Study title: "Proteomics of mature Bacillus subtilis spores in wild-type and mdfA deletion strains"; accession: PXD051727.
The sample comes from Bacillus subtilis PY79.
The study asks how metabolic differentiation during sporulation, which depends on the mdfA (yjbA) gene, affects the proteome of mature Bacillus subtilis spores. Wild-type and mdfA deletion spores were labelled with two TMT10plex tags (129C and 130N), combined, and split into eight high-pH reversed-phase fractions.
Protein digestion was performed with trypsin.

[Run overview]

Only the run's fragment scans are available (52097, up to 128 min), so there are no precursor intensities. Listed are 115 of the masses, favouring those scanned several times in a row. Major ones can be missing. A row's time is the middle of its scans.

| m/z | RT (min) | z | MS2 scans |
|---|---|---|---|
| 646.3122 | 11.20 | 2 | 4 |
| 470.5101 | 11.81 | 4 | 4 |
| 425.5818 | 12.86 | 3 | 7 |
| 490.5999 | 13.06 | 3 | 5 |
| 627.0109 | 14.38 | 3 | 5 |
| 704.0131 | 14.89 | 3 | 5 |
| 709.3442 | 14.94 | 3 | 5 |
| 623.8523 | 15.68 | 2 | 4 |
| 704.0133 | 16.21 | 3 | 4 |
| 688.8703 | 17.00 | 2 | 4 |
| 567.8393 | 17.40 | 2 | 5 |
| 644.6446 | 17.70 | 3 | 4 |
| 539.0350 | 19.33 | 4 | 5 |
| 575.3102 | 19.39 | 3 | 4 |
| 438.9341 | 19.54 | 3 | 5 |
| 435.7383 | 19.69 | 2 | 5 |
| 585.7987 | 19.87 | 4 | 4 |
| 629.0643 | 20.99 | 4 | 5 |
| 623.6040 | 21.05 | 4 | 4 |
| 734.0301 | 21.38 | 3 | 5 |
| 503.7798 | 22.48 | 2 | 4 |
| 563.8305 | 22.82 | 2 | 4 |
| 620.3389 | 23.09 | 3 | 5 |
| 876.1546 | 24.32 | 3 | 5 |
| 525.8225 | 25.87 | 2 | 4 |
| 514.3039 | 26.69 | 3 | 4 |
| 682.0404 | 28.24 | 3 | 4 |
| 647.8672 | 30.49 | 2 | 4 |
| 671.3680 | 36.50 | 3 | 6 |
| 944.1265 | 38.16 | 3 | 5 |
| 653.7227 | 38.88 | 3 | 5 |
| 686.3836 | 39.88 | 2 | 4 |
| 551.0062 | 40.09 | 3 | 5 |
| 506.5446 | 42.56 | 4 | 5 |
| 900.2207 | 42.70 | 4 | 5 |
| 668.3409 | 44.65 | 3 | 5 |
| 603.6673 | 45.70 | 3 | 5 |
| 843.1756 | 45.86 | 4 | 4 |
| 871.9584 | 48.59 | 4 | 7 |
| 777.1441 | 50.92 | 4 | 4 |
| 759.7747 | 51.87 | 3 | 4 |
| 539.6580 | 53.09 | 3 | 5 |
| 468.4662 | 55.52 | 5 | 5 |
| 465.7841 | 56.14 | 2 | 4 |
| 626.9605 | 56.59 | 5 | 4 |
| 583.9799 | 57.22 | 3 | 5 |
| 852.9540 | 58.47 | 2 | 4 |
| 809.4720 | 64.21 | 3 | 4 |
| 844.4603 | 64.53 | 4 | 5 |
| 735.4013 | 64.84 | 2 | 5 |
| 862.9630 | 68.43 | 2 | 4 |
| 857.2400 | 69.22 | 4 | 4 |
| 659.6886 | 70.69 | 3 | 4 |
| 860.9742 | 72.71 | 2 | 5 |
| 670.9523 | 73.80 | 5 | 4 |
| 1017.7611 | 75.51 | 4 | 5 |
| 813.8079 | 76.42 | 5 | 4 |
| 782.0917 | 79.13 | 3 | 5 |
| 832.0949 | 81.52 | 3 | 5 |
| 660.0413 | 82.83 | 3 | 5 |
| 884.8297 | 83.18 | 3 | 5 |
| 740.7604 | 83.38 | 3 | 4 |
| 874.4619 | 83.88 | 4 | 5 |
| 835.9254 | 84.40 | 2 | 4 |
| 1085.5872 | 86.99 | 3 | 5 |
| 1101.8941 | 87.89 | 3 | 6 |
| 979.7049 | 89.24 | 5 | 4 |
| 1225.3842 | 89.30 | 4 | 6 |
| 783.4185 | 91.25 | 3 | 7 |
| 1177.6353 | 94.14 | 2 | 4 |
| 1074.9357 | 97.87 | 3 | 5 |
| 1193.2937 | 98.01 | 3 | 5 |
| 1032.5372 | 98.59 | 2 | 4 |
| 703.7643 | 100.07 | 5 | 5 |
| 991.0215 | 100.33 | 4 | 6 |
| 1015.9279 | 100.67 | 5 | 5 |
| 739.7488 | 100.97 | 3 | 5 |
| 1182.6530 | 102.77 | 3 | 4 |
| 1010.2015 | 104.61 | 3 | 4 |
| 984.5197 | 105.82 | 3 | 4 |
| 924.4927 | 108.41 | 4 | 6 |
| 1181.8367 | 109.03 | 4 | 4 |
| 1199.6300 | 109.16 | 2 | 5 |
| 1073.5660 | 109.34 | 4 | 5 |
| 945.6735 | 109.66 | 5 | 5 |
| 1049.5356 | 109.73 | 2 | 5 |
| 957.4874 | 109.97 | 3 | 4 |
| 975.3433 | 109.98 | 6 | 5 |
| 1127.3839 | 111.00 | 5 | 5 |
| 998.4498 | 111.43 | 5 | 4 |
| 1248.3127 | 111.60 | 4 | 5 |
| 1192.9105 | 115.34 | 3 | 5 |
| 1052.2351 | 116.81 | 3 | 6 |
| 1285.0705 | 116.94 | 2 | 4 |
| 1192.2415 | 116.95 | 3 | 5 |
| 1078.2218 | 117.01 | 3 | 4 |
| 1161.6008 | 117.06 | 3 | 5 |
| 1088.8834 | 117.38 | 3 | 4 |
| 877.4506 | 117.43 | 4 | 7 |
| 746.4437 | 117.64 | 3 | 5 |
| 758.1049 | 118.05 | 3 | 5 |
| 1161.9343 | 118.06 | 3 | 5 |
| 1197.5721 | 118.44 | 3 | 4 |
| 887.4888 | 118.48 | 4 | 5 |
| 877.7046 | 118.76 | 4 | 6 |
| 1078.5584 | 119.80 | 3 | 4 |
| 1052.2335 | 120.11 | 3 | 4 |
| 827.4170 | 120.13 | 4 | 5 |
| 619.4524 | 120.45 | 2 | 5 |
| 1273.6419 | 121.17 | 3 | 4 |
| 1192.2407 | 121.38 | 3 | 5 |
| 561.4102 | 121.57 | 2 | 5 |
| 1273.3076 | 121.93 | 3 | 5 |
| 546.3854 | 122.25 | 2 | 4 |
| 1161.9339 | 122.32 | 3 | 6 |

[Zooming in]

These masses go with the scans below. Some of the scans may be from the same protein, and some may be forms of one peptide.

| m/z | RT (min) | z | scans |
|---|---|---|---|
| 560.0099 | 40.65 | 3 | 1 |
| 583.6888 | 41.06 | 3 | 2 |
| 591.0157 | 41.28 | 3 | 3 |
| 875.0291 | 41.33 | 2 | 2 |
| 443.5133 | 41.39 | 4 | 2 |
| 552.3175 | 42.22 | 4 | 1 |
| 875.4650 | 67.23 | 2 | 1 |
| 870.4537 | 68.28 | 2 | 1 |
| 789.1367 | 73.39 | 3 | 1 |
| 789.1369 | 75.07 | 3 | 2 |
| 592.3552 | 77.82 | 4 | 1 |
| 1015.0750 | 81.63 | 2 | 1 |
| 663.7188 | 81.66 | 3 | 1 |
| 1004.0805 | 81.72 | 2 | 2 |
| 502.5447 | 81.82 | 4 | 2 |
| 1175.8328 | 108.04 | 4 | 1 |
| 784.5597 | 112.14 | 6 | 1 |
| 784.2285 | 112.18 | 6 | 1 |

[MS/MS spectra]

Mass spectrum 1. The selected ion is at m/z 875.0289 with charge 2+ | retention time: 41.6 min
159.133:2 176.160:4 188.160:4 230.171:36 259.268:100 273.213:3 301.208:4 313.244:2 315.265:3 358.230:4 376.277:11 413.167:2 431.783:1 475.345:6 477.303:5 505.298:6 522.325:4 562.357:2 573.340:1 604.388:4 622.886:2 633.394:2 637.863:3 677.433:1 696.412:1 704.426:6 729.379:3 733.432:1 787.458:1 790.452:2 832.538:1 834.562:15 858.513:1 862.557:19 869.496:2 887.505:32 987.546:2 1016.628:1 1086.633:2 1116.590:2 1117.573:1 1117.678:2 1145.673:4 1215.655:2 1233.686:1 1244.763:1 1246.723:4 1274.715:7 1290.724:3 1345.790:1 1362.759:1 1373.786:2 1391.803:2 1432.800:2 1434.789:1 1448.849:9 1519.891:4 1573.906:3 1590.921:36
Hits:
1. [TMT6plex]-AGFK[TMT6plex]PGEEVK[TMT6plex] (secure)
Source protein: Enolase (eno, P37869)
Explained peaks:
mz,ion
230.17,cleaved tag
273.21,a1
301.21,b1
358.23,b2
376.28,y1
413.17,internal-PGEE
475.35,y2
477.30,a3
505.30,b3
562.36,internal-GFK[TMT6plex]
573.34,b7++
604.39,y3
622.89,y7++
637.86,b8++
733.43,y4
790.45,y5
834.56,a4
862.56,b4
869.50,y6-H2O
887.51,y6
1016.63,b6
1117.68,a7
1145.67,b7
1244.76,y7
1246.72,a8
1274.72,b8
1345.79,a9
1373.79,b9
1448.85,y9

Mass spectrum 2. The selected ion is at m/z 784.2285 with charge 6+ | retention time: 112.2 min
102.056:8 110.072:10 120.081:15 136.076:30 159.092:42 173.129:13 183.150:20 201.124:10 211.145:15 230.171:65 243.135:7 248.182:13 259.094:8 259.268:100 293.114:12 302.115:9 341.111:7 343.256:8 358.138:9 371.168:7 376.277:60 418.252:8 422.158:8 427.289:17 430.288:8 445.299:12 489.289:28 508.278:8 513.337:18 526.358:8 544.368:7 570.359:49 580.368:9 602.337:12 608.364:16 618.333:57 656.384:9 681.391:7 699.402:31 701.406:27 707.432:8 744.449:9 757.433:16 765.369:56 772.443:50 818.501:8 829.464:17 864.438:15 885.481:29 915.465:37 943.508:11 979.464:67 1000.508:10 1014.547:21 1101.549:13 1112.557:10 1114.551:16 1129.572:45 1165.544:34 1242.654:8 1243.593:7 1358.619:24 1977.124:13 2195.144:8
Hits:
1. [TMT6plex]-TSAEM[Oxidation]VNWYEELVSK[TMT6plex]YPIISIEDGLDENDWEGHK[TMT6plex] (probable)
Source protein: a variant or close relative of Enolase (eno, P37869)
Explained peaks:
mz,ion
102.06,immonium E
110.07,immonium H
136.08,immonium Y
159.09,immonium W
230.17,cleaved tag
376.28,y1
418.25,b2
422.16,internal-YEE
489.29,b3
513.34,y2
526.36,internal-VSK[TMT6plex]-H2O
544.37,internal-VSK[TMT6plex]
570.36,y3
608.36,internal-SK[TMT6plex]Y
618.33,b4
681.39,y4-H2O
699.40,y4
707.43,internal-VSK[TMT6plex]Y
765.37,b5
864.44,b6
885.48,y5
1000.51,y6
1114.55,y7
1243.59,y8
1358.62,y9

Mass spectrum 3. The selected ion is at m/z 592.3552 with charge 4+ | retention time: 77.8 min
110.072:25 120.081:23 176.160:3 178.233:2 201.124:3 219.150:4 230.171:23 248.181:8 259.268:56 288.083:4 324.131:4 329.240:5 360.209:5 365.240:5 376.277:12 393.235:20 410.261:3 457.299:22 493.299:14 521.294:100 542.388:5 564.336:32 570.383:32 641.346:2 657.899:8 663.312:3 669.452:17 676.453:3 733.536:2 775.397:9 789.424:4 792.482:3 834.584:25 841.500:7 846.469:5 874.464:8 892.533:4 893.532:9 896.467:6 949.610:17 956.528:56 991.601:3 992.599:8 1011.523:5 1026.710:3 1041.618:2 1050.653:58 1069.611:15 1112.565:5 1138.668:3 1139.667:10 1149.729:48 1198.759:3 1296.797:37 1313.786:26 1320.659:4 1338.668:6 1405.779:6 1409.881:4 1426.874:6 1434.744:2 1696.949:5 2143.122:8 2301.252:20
Hits:
1. [TMT6plex]-VQLVGDDLFVTN[Deamidated]TK[TMT6plex]K[TMT6plex] via the M+1 peak (probable)
Source protein: Enolase (eno, P37869)
Explained peaks:
mz,ion
120.08,immonium F
201.12,internal-VT
230.17,cleaved tag
288.08,internal-GDD
329.24,b1
376.28,y1
457.30,b2
542.39,a3
570.38,b3
669.45,b4
733.54,y2
834.58,y3
841.50,b6
949.61,y4
956.53,b7
1041.62,a8
1050.65,y5
1069.61,b8
1149.73,y6
1296.80,y7
1409.88,y8
1696.95,y11

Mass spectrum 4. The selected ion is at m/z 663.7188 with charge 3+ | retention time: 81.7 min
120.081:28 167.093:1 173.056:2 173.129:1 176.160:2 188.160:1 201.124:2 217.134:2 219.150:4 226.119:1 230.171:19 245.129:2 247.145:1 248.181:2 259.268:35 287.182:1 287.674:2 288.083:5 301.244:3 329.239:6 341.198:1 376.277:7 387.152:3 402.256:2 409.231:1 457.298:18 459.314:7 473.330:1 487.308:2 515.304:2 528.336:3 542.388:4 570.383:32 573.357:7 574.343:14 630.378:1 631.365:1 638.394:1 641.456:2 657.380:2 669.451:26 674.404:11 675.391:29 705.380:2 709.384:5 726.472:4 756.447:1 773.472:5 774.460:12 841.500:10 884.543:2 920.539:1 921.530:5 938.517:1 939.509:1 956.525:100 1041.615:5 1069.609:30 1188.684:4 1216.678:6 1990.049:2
Hits:
1. [TMT6plex]-VQLVGDDLFVTNT[Dehydrated]K[TMT6plex] (probable)
Source protein: Enolase (eno, P37869)
Explained peaks:
mz,ion
120.08,immonium F
173.06,internal-GD
173.13,internal-VT-CO
201.12,internal-VT
219.15,internal-FV-CO
230.17,cleaved tag
247.15,internal-FV
287.18,y3++
288.08,internal-GDD
301.24,a1
329.24,b1
376.28,y1
387.15,internal-VGDD
457.30,b2
459.31,y2
542.39,a3
570.38,b3
573.36,y3
641.46,a4
657.38,y4-NH3
669.45,b4
674.40,y4
726.47,b5
756.45,y5-NH3
773.47,y5
841.50,b6
920.54,y6
938.52,b7-H2O
939.51,b7-NH3
956.53,b7
1041.62,a8
1069.61,b8
1188.68,a9
1216.68,b9

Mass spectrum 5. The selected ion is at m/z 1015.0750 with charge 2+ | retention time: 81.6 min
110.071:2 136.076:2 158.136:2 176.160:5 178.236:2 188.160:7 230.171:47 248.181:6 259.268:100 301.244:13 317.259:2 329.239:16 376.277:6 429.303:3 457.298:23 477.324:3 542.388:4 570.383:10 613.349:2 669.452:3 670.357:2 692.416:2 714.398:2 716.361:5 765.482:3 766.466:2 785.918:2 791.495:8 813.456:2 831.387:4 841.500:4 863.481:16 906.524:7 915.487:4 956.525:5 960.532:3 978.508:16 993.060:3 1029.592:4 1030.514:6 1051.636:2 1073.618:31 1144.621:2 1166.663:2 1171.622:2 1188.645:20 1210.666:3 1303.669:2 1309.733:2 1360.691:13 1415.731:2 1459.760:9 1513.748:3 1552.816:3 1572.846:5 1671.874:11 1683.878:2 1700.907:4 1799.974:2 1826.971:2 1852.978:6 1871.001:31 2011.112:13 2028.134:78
Hits: not identified

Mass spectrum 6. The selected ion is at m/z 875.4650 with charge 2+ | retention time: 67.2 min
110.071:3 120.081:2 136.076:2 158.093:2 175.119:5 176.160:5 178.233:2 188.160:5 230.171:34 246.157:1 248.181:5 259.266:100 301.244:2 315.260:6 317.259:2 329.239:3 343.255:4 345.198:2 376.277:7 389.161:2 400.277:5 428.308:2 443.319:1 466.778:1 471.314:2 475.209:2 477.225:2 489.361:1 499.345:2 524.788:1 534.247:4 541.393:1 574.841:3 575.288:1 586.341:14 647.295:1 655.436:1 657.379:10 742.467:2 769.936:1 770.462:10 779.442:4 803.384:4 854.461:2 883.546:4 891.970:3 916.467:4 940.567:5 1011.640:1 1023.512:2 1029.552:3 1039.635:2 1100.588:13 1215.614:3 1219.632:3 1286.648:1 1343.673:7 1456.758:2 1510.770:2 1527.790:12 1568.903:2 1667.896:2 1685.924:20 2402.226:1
Hits:
1. [TMT6plex]-LGAN[Deamidated]AILGVSM[Oxidation]AC[Carbamidomethyl]AR (secure)
Source protein: Enolase (eno, P37869)
Explained peaks:
mz,ion
158.09,y1-NH3
175.12,y1
230.17,cleaved tag
246.16,y2
315.26,a1
343.26,b1
389.16,y3-NH3
400.28,b2
443.32,a3
471.31,b3
477.23,y4
586.34,b4
647.30,y6-CH4SO
657.38,b5
742.47,a6
770.46,b6
803.38,y8-CH4SO
883.55,b7
916.47,y9-CH4SO
940.57,b8
1011.64,a9
1029.55,y10-CH4SO
1039.64,b9
1100.59,y11-CH4SO
1215.61,y12-CH4SO
1286.65,y13-CH4SO
1343.67,y14-CH4SO

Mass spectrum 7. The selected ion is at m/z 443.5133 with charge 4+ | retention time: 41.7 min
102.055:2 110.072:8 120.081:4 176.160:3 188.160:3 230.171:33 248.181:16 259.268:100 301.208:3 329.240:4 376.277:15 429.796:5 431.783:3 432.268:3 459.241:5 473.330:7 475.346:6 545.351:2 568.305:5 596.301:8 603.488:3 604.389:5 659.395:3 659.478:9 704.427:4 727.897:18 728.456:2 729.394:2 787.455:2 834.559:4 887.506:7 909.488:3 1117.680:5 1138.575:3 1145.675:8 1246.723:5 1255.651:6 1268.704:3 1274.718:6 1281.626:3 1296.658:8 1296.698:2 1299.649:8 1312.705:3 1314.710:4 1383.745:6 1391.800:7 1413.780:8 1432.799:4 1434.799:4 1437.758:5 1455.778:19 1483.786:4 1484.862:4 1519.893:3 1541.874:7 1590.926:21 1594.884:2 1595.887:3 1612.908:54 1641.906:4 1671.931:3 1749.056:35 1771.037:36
Hits:
1. [TMT6plex]-AGFK[TMT6plex]PGEEVK[TMT6plex], carrying a sodium ion in place of a proton (+21.982 Da) at an undetermined site (uncertain)
Source protein: Enolase (eno, P37869), if the peptide is right
Explained peaks:
mz,ion
102.06,immonium E
120.08,immonium F
230.17,cleaved tag
301.21,b1
376.28,y1
431.78,b4++
475.35,y2
909.49,y6
1117.68,a7
1145.68,b7
1268.70,a8
1296.70,b8
1771.04,precursor

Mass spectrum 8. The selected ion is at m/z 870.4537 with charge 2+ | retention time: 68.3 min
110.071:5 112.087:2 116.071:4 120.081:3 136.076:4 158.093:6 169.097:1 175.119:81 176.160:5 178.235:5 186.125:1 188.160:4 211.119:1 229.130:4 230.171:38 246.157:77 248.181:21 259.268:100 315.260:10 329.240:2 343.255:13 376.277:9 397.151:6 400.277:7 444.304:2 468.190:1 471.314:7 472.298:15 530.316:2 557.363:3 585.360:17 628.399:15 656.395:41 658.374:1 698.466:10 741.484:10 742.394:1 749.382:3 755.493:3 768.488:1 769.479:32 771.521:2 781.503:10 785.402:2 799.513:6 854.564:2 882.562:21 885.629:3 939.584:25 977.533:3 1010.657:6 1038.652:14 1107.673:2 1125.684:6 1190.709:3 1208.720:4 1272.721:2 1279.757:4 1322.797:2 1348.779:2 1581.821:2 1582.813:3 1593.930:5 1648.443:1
Relative to scan 6, this peptide measures about 10.02 Da lighter. The peaks in common include that scan's b1, b2, b3, y1 and y2.
Hits:
1. [TMT6plex]-LGANAILGVSM[Oxidation]AC[Trioxidation]AR (probable)
Source protein: Enolase (eno, P37869)
Explained peaks:
mz,ion
112.09,immonium R-NH3
158.09,y1-NH3
175.12,y1
229.13,y2-NH3
230.17,cleaved tag
246.16,y2
315.26,a1
343.26,b1
397.15,y3
400.28,b2
468.19,y4
471.31,b3
557.36,a4
585.36,b4
628.40,a5
656.40,b5
741.48,a6
769.48,b6
854.56,a7
882.56,b7
939.58,b8
1010.66,a9
1038.65,b9
1107.67,b10-H2O
1125.68,b10
1208.72,b11-CH4SO
1272.72,b11
1279.76,b12-CH4SO

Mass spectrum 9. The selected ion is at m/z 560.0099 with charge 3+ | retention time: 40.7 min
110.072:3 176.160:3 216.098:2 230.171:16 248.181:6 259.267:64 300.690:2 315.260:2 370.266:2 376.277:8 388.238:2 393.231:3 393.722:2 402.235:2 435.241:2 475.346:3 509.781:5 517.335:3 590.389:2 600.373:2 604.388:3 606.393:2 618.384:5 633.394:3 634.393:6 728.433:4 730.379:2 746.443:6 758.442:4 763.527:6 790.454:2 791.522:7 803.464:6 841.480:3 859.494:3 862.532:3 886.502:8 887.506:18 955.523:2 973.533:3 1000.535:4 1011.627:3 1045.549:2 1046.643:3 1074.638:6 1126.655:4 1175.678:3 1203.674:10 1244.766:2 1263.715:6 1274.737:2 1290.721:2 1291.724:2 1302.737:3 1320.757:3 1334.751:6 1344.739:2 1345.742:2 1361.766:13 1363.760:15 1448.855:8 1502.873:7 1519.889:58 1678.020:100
Relative to scan 1, this peptide measures about 71.04 Da lighter. The peaks in common include that scan's y1, y2, y3, y5, y6 and y7. Shifted by that mass: scan 1's b4 to 791.52 (b3 here), b7 to 1074.64 (b6 here), b8 to 1203.67 (b7 here).
Hits:
1. [TMT6plex]-GFK[TMT6plex]PGEEVK[TMT6plex] (probable)
Source protein: Enolase (eno, P37869)
Explained peaks:
mz,ion
230.17,cleaved tag
376.28,y1
475.35,y2
604.39,y3
763.53,a3
790.45,y5
791.52,b3
887.51,y6
1046.64,a6
1074.64,b6
1175.68,a7
1203.67,b7
1244.77,y7
1678.02,precursor

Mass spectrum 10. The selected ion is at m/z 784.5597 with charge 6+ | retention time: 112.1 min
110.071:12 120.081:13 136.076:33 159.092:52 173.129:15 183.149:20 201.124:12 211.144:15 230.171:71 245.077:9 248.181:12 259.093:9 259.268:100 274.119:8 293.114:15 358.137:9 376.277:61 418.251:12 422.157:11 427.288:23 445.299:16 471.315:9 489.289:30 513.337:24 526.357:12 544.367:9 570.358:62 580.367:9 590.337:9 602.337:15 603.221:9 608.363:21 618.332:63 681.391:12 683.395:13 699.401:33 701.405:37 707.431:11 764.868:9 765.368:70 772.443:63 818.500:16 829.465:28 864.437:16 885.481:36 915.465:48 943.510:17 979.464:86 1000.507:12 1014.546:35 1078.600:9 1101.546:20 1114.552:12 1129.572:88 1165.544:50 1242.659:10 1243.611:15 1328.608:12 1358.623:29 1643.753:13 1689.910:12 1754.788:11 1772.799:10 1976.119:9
Hits:
1. [TMT6plex]-TSAEM[Oxidation]VDWYEELVSK[TMT6plex]YPIISIEDGLDENDWEGHK[TMT6plex] via the M+1 peak (secure)
Source protein: Enolase (eno, P37869)
Explained peaks:
mz,ion
110.07,immonium H
136.08,immonium Y
159.09,immonium W
173.13,internal-IS-CO
183.15,internal-PI-CO
201.12,internal-IS
211.14,internal-PI
230.17,cleaved tag
245.08,internal-ED
259.09,internal-EE
293.11,internal-YE
376.28,y1
418.25,b2
422.16,internal-YEE
427.29,internal-SK[TMT6plex]-H2O
445.30,internal-SK[TMT6plex]
489.29,b3
513.34,y2
526.36,internal-VSK[TMT6plex]-H2O
544.37,internal-VSK[TMT6plex]
570.36,y3
590.34,a4
608.36,internal-SK[TMT6plex]Y
618.33,b4
681.39,y4-H2O
699.40,y4
707.43,internal-VSK[TMT6plex]Y
764.87,y11++
765.37,b5
864.44,b6
885.48,y5
915.47,b7-CH4SO
979.46,b7
1000.51,y6
1101.55,b8-CH4SO
1114.55,y7
1165.54,b8
1328.61,b9
1358.62,y9
1643.75,y12
1754.79,y13-H2O
1772.80,y13

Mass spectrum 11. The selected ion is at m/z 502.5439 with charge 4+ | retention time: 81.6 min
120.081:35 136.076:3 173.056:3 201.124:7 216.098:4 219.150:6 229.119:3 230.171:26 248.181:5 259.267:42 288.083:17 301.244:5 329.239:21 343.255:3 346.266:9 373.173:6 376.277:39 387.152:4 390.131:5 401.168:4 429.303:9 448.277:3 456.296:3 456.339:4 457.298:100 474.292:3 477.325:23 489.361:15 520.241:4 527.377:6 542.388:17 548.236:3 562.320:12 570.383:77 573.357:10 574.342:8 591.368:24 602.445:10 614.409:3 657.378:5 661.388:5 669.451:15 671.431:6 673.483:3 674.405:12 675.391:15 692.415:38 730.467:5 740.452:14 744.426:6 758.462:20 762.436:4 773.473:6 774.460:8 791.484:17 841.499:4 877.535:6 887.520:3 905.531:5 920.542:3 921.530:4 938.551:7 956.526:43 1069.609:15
Relative to scan 4, the neutral mass is about 18.01 Da heavier. The peaks in common include scan 4's b1, b2, b3, b4, b6, b7, b8 and y1. Shifted by that mass: that scan's y2 to 477.33, y3 to 591.37, y4 to 692.42, y5 to 791.48, y6 to 938.55.
Hits:
1. [TMT6plex]-VQLVGDDLFVTNTK[TMT6plex] (secure)
Source protein: Enolase (eno, P37869)
Explained peaks:
mz,ion
120.08,immonium F
173.06,internal-GD
201.12,internal-VT
216.10,internal-TN
229.12,internal-DL
230.17,cleaved tag
288.08,internal-GDD
301.24,a1
329.24,b1
376.28,y1
387.15,internal-VGDD
401.17,internal-GDDL
429.30,a2
457.30,b2
477.33,y2
542.39,a3
570.38,b3
573.36,y3-H2O
574.34,y3-NH3
591.37,y3
669.45,b4
674.41,y4-H2O
675.39,y4-NH3
692.42,y4
773.47,y5-H2O
774.46,y5-NH3
791.48,y5
841.50,b6
920.54,y6-H2O
921.53,y6-NH3
938.55,y6
956.53,b7
1069.61,b8

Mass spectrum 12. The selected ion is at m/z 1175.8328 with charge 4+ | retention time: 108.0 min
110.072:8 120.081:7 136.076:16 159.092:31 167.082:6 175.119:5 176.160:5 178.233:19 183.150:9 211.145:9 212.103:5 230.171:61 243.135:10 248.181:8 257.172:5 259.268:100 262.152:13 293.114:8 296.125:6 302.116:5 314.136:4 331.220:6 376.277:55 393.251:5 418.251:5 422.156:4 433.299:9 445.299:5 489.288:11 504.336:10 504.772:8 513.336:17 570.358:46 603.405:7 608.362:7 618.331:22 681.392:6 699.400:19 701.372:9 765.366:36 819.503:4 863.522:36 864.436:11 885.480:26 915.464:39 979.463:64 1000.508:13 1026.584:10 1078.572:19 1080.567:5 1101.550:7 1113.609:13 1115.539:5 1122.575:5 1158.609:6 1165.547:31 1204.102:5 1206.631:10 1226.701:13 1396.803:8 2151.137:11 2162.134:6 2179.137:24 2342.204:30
Same neutral mass as scan 2, in a different charge state, but 4 min earlier. The peaks in common include scan 2's b5, b6, y1, y2, y3, y4, y5 and y6.
Hits:
1. [TMT6plex]-TSAEM[Oxidation]VNWYEELVSK[TMT6plex]YPIISIEDGLDENDWEGHK[TMT6plex] (probable)
Source protein: a variant or close relative of Enolase (eno, P37869)
Explained peaks:
mz,ion
110.07,immonium H
136.08,immonium Y
159.09,immonium W
230.17,cleaved tag
257.17,y2++
331.22,b1
376.28,y1
418.25,b2
422.16,internal-YEE
489.29,b3
513.34,y2
570.36,y3
608.36,internal-SK[TMT6plex]Y
618.33,b4
681.39,y4-H2O
699.40,y4
701.37,b5-CH4SO
765.37,b5
864.44,b6
885.48,y5
1000.51,y6

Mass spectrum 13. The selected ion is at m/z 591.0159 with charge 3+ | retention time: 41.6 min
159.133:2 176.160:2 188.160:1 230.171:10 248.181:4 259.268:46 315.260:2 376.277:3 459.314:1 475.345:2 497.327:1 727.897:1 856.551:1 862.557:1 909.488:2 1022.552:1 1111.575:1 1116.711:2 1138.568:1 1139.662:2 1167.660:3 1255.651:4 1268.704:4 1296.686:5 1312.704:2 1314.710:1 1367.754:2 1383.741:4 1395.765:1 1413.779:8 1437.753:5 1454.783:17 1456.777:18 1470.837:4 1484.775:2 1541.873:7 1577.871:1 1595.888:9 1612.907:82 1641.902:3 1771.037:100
Hits:
1. [TMT6plex]-AGFK[TMT6plex]PGEEVK[TMT6plex] with a sodium ion in place of a proton (+21.982 Da); the site is not settled (uncertain)
Source protein: Enolase (eno, P37869), if the peptide is right
Explained peaks:
mz,ion
230.17,cleaved tag
376.28,y1
475.35,y2
862.56,b4
909.49,y6
1395.77,b9
1470.84,y9
1771.04,precursor

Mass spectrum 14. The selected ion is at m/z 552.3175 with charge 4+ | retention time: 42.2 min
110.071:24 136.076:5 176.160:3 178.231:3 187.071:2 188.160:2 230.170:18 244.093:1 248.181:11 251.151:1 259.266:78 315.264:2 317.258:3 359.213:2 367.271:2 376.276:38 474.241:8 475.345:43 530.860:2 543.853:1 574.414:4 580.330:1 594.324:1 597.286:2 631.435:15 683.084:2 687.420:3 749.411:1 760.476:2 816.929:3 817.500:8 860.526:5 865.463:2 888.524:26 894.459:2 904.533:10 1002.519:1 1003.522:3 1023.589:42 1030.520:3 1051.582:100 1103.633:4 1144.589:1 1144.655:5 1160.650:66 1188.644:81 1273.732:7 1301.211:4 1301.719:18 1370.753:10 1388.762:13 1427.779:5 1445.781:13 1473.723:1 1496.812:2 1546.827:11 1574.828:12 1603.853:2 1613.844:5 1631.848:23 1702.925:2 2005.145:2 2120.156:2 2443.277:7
Hits:
1. [TMT6plex]-EDGK[TMT6plex]YHLSGEGVVK[TMT6plex] via the M+1 peak (secure)
Source protein: Enolase (eno, P37869)
Explained peaks:
mz,ion
110.07,immonium H
136.08,immonium Y
187.07,internal-GE
230.17,cleaved tag
244.09,internal-GEG
251.15,internal-HL
359.21,b1
376.28,y1
474.24,b2
475.35,y2
574.41,y3
631.44,y4
760.48,y5
817.50,y6
860.53,a4
888.52,b4
904.53,y7
1023.59,a5
1051.58,b5
1160.65,a6
1188.64,b6
1273.73,a7
1301.72,b7
1370.75,b8-H2O
1388.76,b8
1427.78,b9-H2O
1445.78,b9
1546.83,a10
1574.83,b10
1603.85,a11
1613.84,b11-H2O
1631.85,b11

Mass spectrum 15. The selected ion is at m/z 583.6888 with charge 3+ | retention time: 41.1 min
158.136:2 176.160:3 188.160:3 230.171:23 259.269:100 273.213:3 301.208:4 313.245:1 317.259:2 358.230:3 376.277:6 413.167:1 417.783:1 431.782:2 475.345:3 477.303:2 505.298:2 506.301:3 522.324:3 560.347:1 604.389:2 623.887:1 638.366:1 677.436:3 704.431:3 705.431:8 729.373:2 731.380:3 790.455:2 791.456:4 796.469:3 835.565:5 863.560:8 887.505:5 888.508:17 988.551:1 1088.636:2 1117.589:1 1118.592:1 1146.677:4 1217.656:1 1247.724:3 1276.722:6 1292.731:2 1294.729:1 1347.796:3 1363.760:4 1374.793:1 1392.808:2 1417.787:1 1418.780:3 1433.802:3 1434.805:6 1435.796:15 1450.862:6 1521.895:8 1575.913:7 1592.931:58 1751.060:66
Same neutral mass as scan 1, in a different charge state and at about the same time. Recurring here: scan 1's b1, b2, b3, y1, y2, y3, y5 and y6.
Hits:
1. [TMT6plex]-AGFK[TMT6plex]PGEEVK[TMT6plex] (probable)
Source protein: Enolase (eno, P37869)
Explained peaks:
mz,ion
230.17,cleaved tag
273.21,a1
301.21,b1
358.23,b2
376.28,y1
431.78,b4++
475.35,y2
477.30,a3
505.30,b3
604.39,y3
790.46,y5
887.51,y6

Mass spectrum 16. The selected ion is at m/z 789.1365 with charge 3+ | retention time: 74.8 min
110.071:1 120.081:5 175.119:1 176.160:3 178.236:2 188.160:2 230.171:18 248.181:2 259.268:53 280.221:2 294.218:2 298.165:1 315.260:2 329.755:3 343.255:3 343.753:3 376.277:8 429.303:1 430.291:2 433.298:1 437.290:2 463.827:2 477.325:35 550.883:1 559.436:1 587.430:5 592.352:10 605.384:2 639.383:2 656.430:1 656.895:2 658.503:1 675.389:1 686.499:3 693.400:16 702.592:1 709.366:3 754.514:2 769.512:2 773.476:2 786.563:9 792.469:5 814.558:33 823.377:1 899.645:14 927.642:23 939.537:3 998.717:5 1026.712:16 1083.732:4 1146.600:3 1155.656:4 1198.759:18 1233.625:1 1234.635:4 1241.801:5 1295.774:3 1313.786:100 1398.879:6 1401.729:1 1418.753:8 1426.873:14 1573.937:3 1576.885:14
Hits:
1. [TMT6plex]-K[TMT6plex]VQLVGDDLFVTN[Deamidated]TK[TMT6plex] (secure)
Source protein: Enolase (eno, P37869)
Explained peaks:
mz,ion
120.08,immonium F
230.17,cleaved tag
294.22,b1++
343.75,b2++
376.28,y1
477.33,y2
559.44,a1
587.43,b1
592.35,y3
658.50,a2
675.39,y4-H2O
686.50,b2
693.40,y4
786.56,a3
792.47,y5
814.56,b3
899.65,a4
927.64,b4
939.54,y6
998.72,a5
1026.71,b5
1083.73,b6
1198.76,b7
1295.77,b8-H2O
1313.79,b8
1398.88,a9
1426.87,b9
1573.94,b10

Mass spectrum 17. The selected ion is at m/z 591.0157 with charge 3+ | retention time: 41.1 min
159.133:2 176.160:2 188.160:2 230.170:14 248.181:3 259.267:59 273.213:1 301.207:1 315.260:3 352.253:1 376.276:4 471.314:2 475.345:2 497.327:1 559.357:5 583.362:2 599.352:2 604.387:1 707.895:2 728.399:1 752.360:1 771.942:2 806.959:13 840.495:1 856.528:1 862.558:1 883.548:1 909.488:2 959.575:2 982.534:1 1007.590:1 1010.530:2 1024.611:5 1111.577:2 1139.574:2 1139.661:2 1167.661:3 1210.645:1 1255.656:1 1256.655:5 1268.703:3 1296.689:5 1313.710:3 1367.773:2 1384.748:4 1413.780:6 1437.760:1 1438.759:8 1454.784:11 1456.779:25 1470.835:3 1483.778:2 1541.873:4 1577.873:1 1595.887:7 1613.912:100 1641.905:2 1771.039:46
Hits:
1. [TMT6plex]-AGFK[TMT6plex]PGEEVK[TMT6plex] with a sodium ion in place of a proton (+21.982 Da) (unlocalised) (uncertain)
Source protein: Enolase (eno, P37869), if the peptide is right
Explained peaks:
mz,ion
230.17,cleaved tag
273.21,a1
301.21,b1
376.28,y1
475.35,y2
604.39,y3
862.56,b4
909.49,y6
1139.66,a7
1167.66,b7
1268.70,a8
1296.69,b8
1470.84,y9
1771.04,precursor

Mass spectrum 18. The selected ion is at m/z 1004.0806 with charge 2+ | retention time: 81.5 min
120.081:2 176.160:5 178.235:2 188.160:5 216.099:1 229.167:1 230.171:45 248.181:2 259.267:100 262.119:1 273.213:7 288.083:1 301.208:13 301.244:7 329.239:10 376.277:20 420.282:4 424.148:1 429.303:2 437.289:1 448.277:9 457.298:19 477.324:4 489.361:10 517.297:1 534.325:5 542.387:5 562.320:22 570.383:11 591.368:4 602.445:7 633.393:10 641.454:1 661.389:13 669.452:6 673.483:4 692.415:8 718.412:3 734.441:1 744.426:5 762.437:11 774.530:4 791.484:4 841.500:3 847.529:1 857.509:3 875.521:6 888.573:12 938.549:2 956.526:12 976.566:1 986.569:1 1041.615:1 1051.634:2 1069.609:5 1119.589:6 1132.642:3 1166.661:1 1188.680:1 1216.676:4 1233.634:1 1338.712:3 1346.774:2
Same neutral mass as scan 11, at another charge and at about the same time. Shared peaks include scan 11's b7, b8, y1, y2, y3, y4, y5 and y6.
Hits:
1. [TMT6plex]-VQLVGDDLFVTNTK[TMT6plex] (secure)
Source protein: Enolase (eno, P37869)
Explained peaks:
mz,ion
120.08,immonium F
230.17,cleaved tag
288.08,internal-GDD
301.24,a1
329.24,b1
376.28,y1
429.30,a2
457.30,b2
477.32,y2
542.39,a3
570.38,b3
591.37,y3
641.45,a4
669.45,b4
692.42,y4
791.48,y5
841.50,b6
938.55,y6
956.53,b7
1041.62,a8
1051.63,y7
1069.61,b8
1166.66,y8
1188.68,a9
1216.68,b9
1338.71,y10

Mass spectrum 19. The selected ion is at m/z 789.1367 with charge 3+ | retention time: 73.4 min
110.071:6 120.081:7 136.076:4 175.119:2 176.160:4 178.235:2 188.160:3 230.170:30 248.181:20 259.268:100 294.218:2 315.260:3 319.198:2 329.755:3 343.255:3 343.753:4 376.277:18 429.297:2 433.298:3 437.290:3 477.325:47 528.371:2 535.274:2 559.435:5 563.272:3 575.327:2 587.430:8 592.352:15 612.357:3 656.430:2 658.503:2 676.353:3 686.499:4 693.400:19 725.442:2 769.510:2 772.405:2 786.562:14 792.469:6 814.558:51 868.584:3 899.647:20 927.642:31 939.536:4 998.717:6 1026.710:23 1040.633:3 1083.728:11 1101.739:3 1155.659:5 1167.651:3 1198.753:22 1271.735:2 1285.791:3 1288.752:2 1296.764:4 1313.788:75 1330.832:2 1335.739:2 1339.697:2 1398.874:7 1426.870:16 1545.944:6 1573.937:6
Same precursor as scan 16. Shared peaks include that scan's b9, b10, y1, y2, y3, y4, y5 and y6.
Hits:
1. [TMT6plex]-K[TMT6plex]VQLVGDDLFVTN[Deamidated]TK[TMT6plex] (secure)
Source protein: Enolase (eno, P37869)
Explained peaks:
mz,ion
120.08,immonium F
230.17,cleaved tag
294.22,b1++
343.75,b2++
376.28,y1
477.33,y2
559.44,a1
575.33,y3-NH3
587.43,b1
592.35,y3
658.50,a2
686.50,b2
693.40,y4
786.56,a3
792.47,y5
814.56,b3
899.65,a4
927.64,b4
939.54,y6
998.72,a5
1026.71,b5
1083.73,b6
1167.65,y8
1198.75,b7
1285.79,a8
1296.76,b8-NH3
1313.79,b8
1339.70,y10
1398.87,a9
1426.87,b9
1545.94,a10
1573.94,b10

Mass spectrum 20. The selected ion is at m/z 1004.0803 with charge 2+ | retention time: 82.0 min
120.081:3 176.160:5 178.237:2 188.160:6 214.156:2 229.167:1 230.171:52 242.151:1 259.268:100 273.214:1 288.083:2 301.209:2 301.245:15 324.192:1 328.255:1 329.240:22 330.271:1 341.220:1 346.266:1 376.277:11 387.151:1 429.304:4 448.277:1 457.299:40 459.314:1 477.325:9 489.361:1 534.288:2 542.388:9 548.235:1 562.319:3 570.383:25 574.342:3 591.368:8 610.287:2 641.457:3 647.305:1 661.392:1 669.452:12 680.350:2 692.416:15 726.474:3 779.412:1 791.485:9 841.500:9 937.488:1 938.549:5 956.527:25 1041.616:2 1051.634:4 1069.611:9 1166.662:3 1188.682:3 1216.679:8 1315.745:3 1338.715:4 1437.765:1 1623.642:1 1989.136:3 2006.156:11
The same neutral mass as scan 11, in a different charge state and at about the same time. The peaks in common include scan 11's b7, b8, y1, y2, y3, y4, y5 and y6.
Hits:
1. [TMT6plex]-VQLVGDDLFVTNTK[TMT6plex] (secure)
Source protein: Enolase (eno, P37869)
Explained peaks:
mz,ion
120.08,immonium F
214.16,internal-QL-CO
230.17,cleaved tag
242.15,internal-QL
288.08,internal-GDD
301.25,a1
329.24,b1
341.22,internal-QLV
376.28,y1
387.15,internal-VGDD
429.30,a2
457.30,b2
459.31,y2-H2O
477.33,y2
542.39,a3
570.38,b3
574.34,y3-NH3
591.37,y3
641.46,a4
669.45,b4
692.42,y4
726.47,b5
791.49,y5
841.50,b6
938.55,y6
956.53,b7
1041.62,a8
1051.63,y7
1069.61,b8
1166.66,y8
1188.68,a9
1216.68,b9
1315.75,b10
1338.72,y10

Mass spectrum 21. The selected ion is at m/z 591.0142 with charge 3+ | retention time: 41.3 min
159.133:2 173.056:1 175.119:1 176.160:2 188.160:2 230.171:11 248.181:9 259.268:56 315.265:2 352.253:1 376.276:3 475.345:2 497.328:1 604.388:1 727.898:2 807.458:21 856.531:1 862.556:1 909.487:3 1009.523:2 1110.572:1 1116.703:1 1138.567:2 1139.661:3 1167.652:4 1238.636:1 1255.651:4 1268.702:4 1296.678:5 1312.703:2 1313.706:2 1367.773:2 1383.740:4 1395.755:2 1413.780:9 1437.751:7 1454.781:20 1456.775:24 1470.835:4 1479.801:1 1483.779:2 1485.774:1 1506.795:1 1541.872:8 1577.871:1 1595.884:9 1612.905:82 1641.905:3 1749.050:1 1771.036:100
Hits:
1. [TMT6plex]-AGFK[TMT6plex]PGEEVK[TMT6plex] plus a sodium ion in place of a proton (+21.982 Da), site not determined (uncertain)
Source protein: Enolase (eno, P37869), if the peptide is right
Explained peaks:
mz,ion
230.17,cleaved tag
376.28,y1
475.35,y2
604.39,y3
862.56,b4
909.49,y6
1139.66,a7
1167.65,b7
1367.77,a9
1395.76,b9
1470.84,y9
1771.04,precursor

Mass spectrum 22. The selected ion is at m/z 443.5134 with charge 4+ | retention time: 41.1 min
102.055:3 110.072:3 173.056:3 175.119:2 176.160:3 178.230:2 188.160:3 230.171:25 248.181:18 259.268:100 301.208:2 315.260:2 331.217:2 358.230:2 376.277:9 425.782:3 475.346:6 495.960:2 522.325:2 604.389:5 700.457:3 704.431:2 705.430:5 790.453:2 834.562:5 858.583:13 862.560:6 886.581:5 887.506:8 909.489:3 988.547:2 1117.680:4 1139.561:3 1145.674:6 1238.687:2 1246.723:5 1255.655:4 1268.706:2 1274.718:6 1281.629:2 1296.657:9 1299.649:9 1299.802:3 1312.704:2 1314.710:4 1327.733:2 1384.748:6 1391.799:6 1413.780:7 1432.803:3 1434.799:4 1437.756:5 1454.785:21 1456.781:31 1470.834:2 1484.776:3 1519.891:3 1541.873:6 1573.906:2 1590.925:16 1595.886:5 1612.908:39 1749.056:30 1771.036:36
Hits:
1. [TMT6plex]-AGFK[TMT6plex]PGEEVK[TMT6plex] and a sodium ion in place of a proton (+21.982 Da), position not fixed by the fragments (uncertain)
Source protein: Enolase (eno, P37869), if the peptide is right
Explained peaks:
mz,ion
102.06,immonium E
230.17,cleaved tag
301.21,b1
358.23,b2
376.28,y1
475.35,y2
834.56,a4
862.56,b4
909.49,y6
1117.68,a7
1145.67,b7
1470.83,y9
1771.04,precursor

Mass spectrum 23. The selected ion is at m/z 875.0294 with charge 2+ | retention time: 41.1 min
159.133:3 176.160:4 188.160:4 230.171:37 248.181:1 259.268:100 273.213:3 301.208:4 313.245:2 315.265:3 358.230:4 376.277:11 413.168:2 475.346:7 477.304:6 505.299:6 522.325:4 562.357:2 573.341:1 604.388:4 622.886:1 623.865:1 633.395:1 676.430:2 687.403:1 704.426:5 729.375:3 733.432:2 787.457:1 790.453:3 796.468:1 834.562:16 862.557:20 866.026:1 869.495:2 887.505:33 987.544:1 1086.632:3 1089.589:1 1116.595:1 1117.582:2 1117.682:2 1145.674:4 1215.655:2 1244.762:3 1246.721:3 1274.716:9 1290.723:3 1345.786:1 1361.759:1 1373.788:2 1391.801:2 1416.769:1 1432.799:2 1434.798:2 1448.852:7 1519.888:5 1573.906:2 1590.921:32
Same neutral mass as scan 15, in a different charge state and at about the same time. The peaks in common include scan 15's b1, b2, b3, y1, y2, y3, y5 and y6.
Hits:
1. [TMT6plex]-AGFK[TMT6plex]PGEEVK[TMT6plex] (secure)
Source protein: Enolase (eno, P37869)
Explained peaks:
mz,ion
230.17,cleaved tag
273.21,a1
301.21,b1
358.23,b2
376.28,y1
413.17,internal-PGEE
475.35,y2
477.30,a3
505.30,b3
562.36,internal-GFK[TMT6plex]
573.34,b7++
604.39,y3
622.89,y7++
687.40,b9++
733.43,y4
790.45,y5
834.56,a4
862.56,b4
866.03,precursor-H2O++
869.50,y6-H2O
887.51,y6
1117.68,a7
1145.67,b7
1244.76,y7
1246.72,a8
1274.72,b8
1345.79,a9
1373.79,b9
1448.85,y9

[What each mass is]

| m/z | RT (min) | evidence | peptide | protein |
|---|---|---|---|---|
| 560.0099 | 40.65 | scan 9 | [TMT6plex]-GFK[TMT6plex]PGEEVK[TMT6plex] | eno |
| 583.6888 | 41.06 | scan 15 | [TMT6plex]-AGFK[TMT6plex]PGEEVK[TMT6plex] | eno |
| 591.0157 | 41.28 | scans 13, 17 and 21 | [TMT6plex]-AGFK[TMT6plex]PGEEVK[TMT6plex] with a sodium ion in place of a proton (+21.982 Da) (unlocalised) (only a guess) | eno, if the peptide is right |
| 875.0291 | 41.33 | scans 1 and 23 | [TMT6plex]-AGFK[TMT6plex]PGEEVK[TMT6plex] | eno |
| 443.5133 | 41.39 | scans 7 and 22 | [TMT6plex]-AGFK[TMT6plex]PGEEVK[TMT6plex] plus a sodium ion in place of a proton (+21.982 Da), site not determined (only a guess) | eno, if the peptide is right |
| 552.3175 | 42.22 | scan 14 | [TMT6plex]-EDGK[TMT6plex]YHLSGEGVVK[TMT6plex] via the M+1 peak | eno |
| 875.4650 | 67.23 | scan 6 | [TMT6plex]-LGAN[Deamidated]AILGVSM[Oxidation]AC[Carbamidomethyl]AR | eno |
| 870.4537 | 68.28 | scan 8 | [TMT6plex]-LGANAILGVSM[Oxidation]AC[Trioxidation]AR | eno |
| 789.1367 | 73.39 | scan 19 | [TMT6plex]-K[TMT6plex]VQLVGDDLFVTN[Deamidated]TK[TMT6plex] | eno |
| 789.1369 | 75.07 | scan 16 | [TMT6plex]-K[TMT6plex]VQLVGDDLFVTN[Deamidated]TK[TMT6plex] | eno |
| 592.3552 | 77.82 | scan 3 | [TMT6plex]-VQLVGDDLFVTN[Deamidated]TK[TMT6plex]K[TMT6plex] via the M+1 peak | eno |
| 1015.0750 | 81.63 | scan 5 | unlabelled | - |
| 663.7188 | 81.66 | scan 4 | [TMT6plex]-VQLVGDDLFVTNT[Dehydrated]K[TMT6plex] | eno |
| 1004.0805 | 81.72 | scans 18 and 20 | [TMT6plex]-VQLVGDDLFVTNTK[TMT6plex] | eno |
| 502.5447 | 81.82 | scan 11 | [TMT6plex]-VQLVGDDLFVTNTK[TMT6plex] | eno |
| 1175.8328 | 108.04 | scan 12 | [TMT6plex]-TSAEM[Oxidation]VNWYEELVSK[TMT6plex]YPIISIEDGLDENDWEGHK[TMT6plex] | a variant or close relative of eno |
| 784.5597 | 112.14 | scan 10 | [TMT6plex]-TSAEM[Oxidation]VDWYEELVSK[TMT6plex]YPIISIEDGLDENDWEGHK[TMT6plex] via the M+1 peak | eno |
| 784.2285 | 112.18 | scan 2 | [TMT6plex]-TSAEM[Oxidation]VNWYEELVSK[TMT6plex]YPIISIEDGLDENDWEGHK[TMT6plex] | a variant or close relative of eno |

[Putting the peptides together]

- Scans 1, 2, 3, 4, 6, 8, 9, 10, 11, 12, 14, 15, 16, 18, 19, 20 and 23: 9 peptides of Enolase (eno, P37869) or of its close relatives. Scans 7, 13, 17, 21 and 22 may belong here too.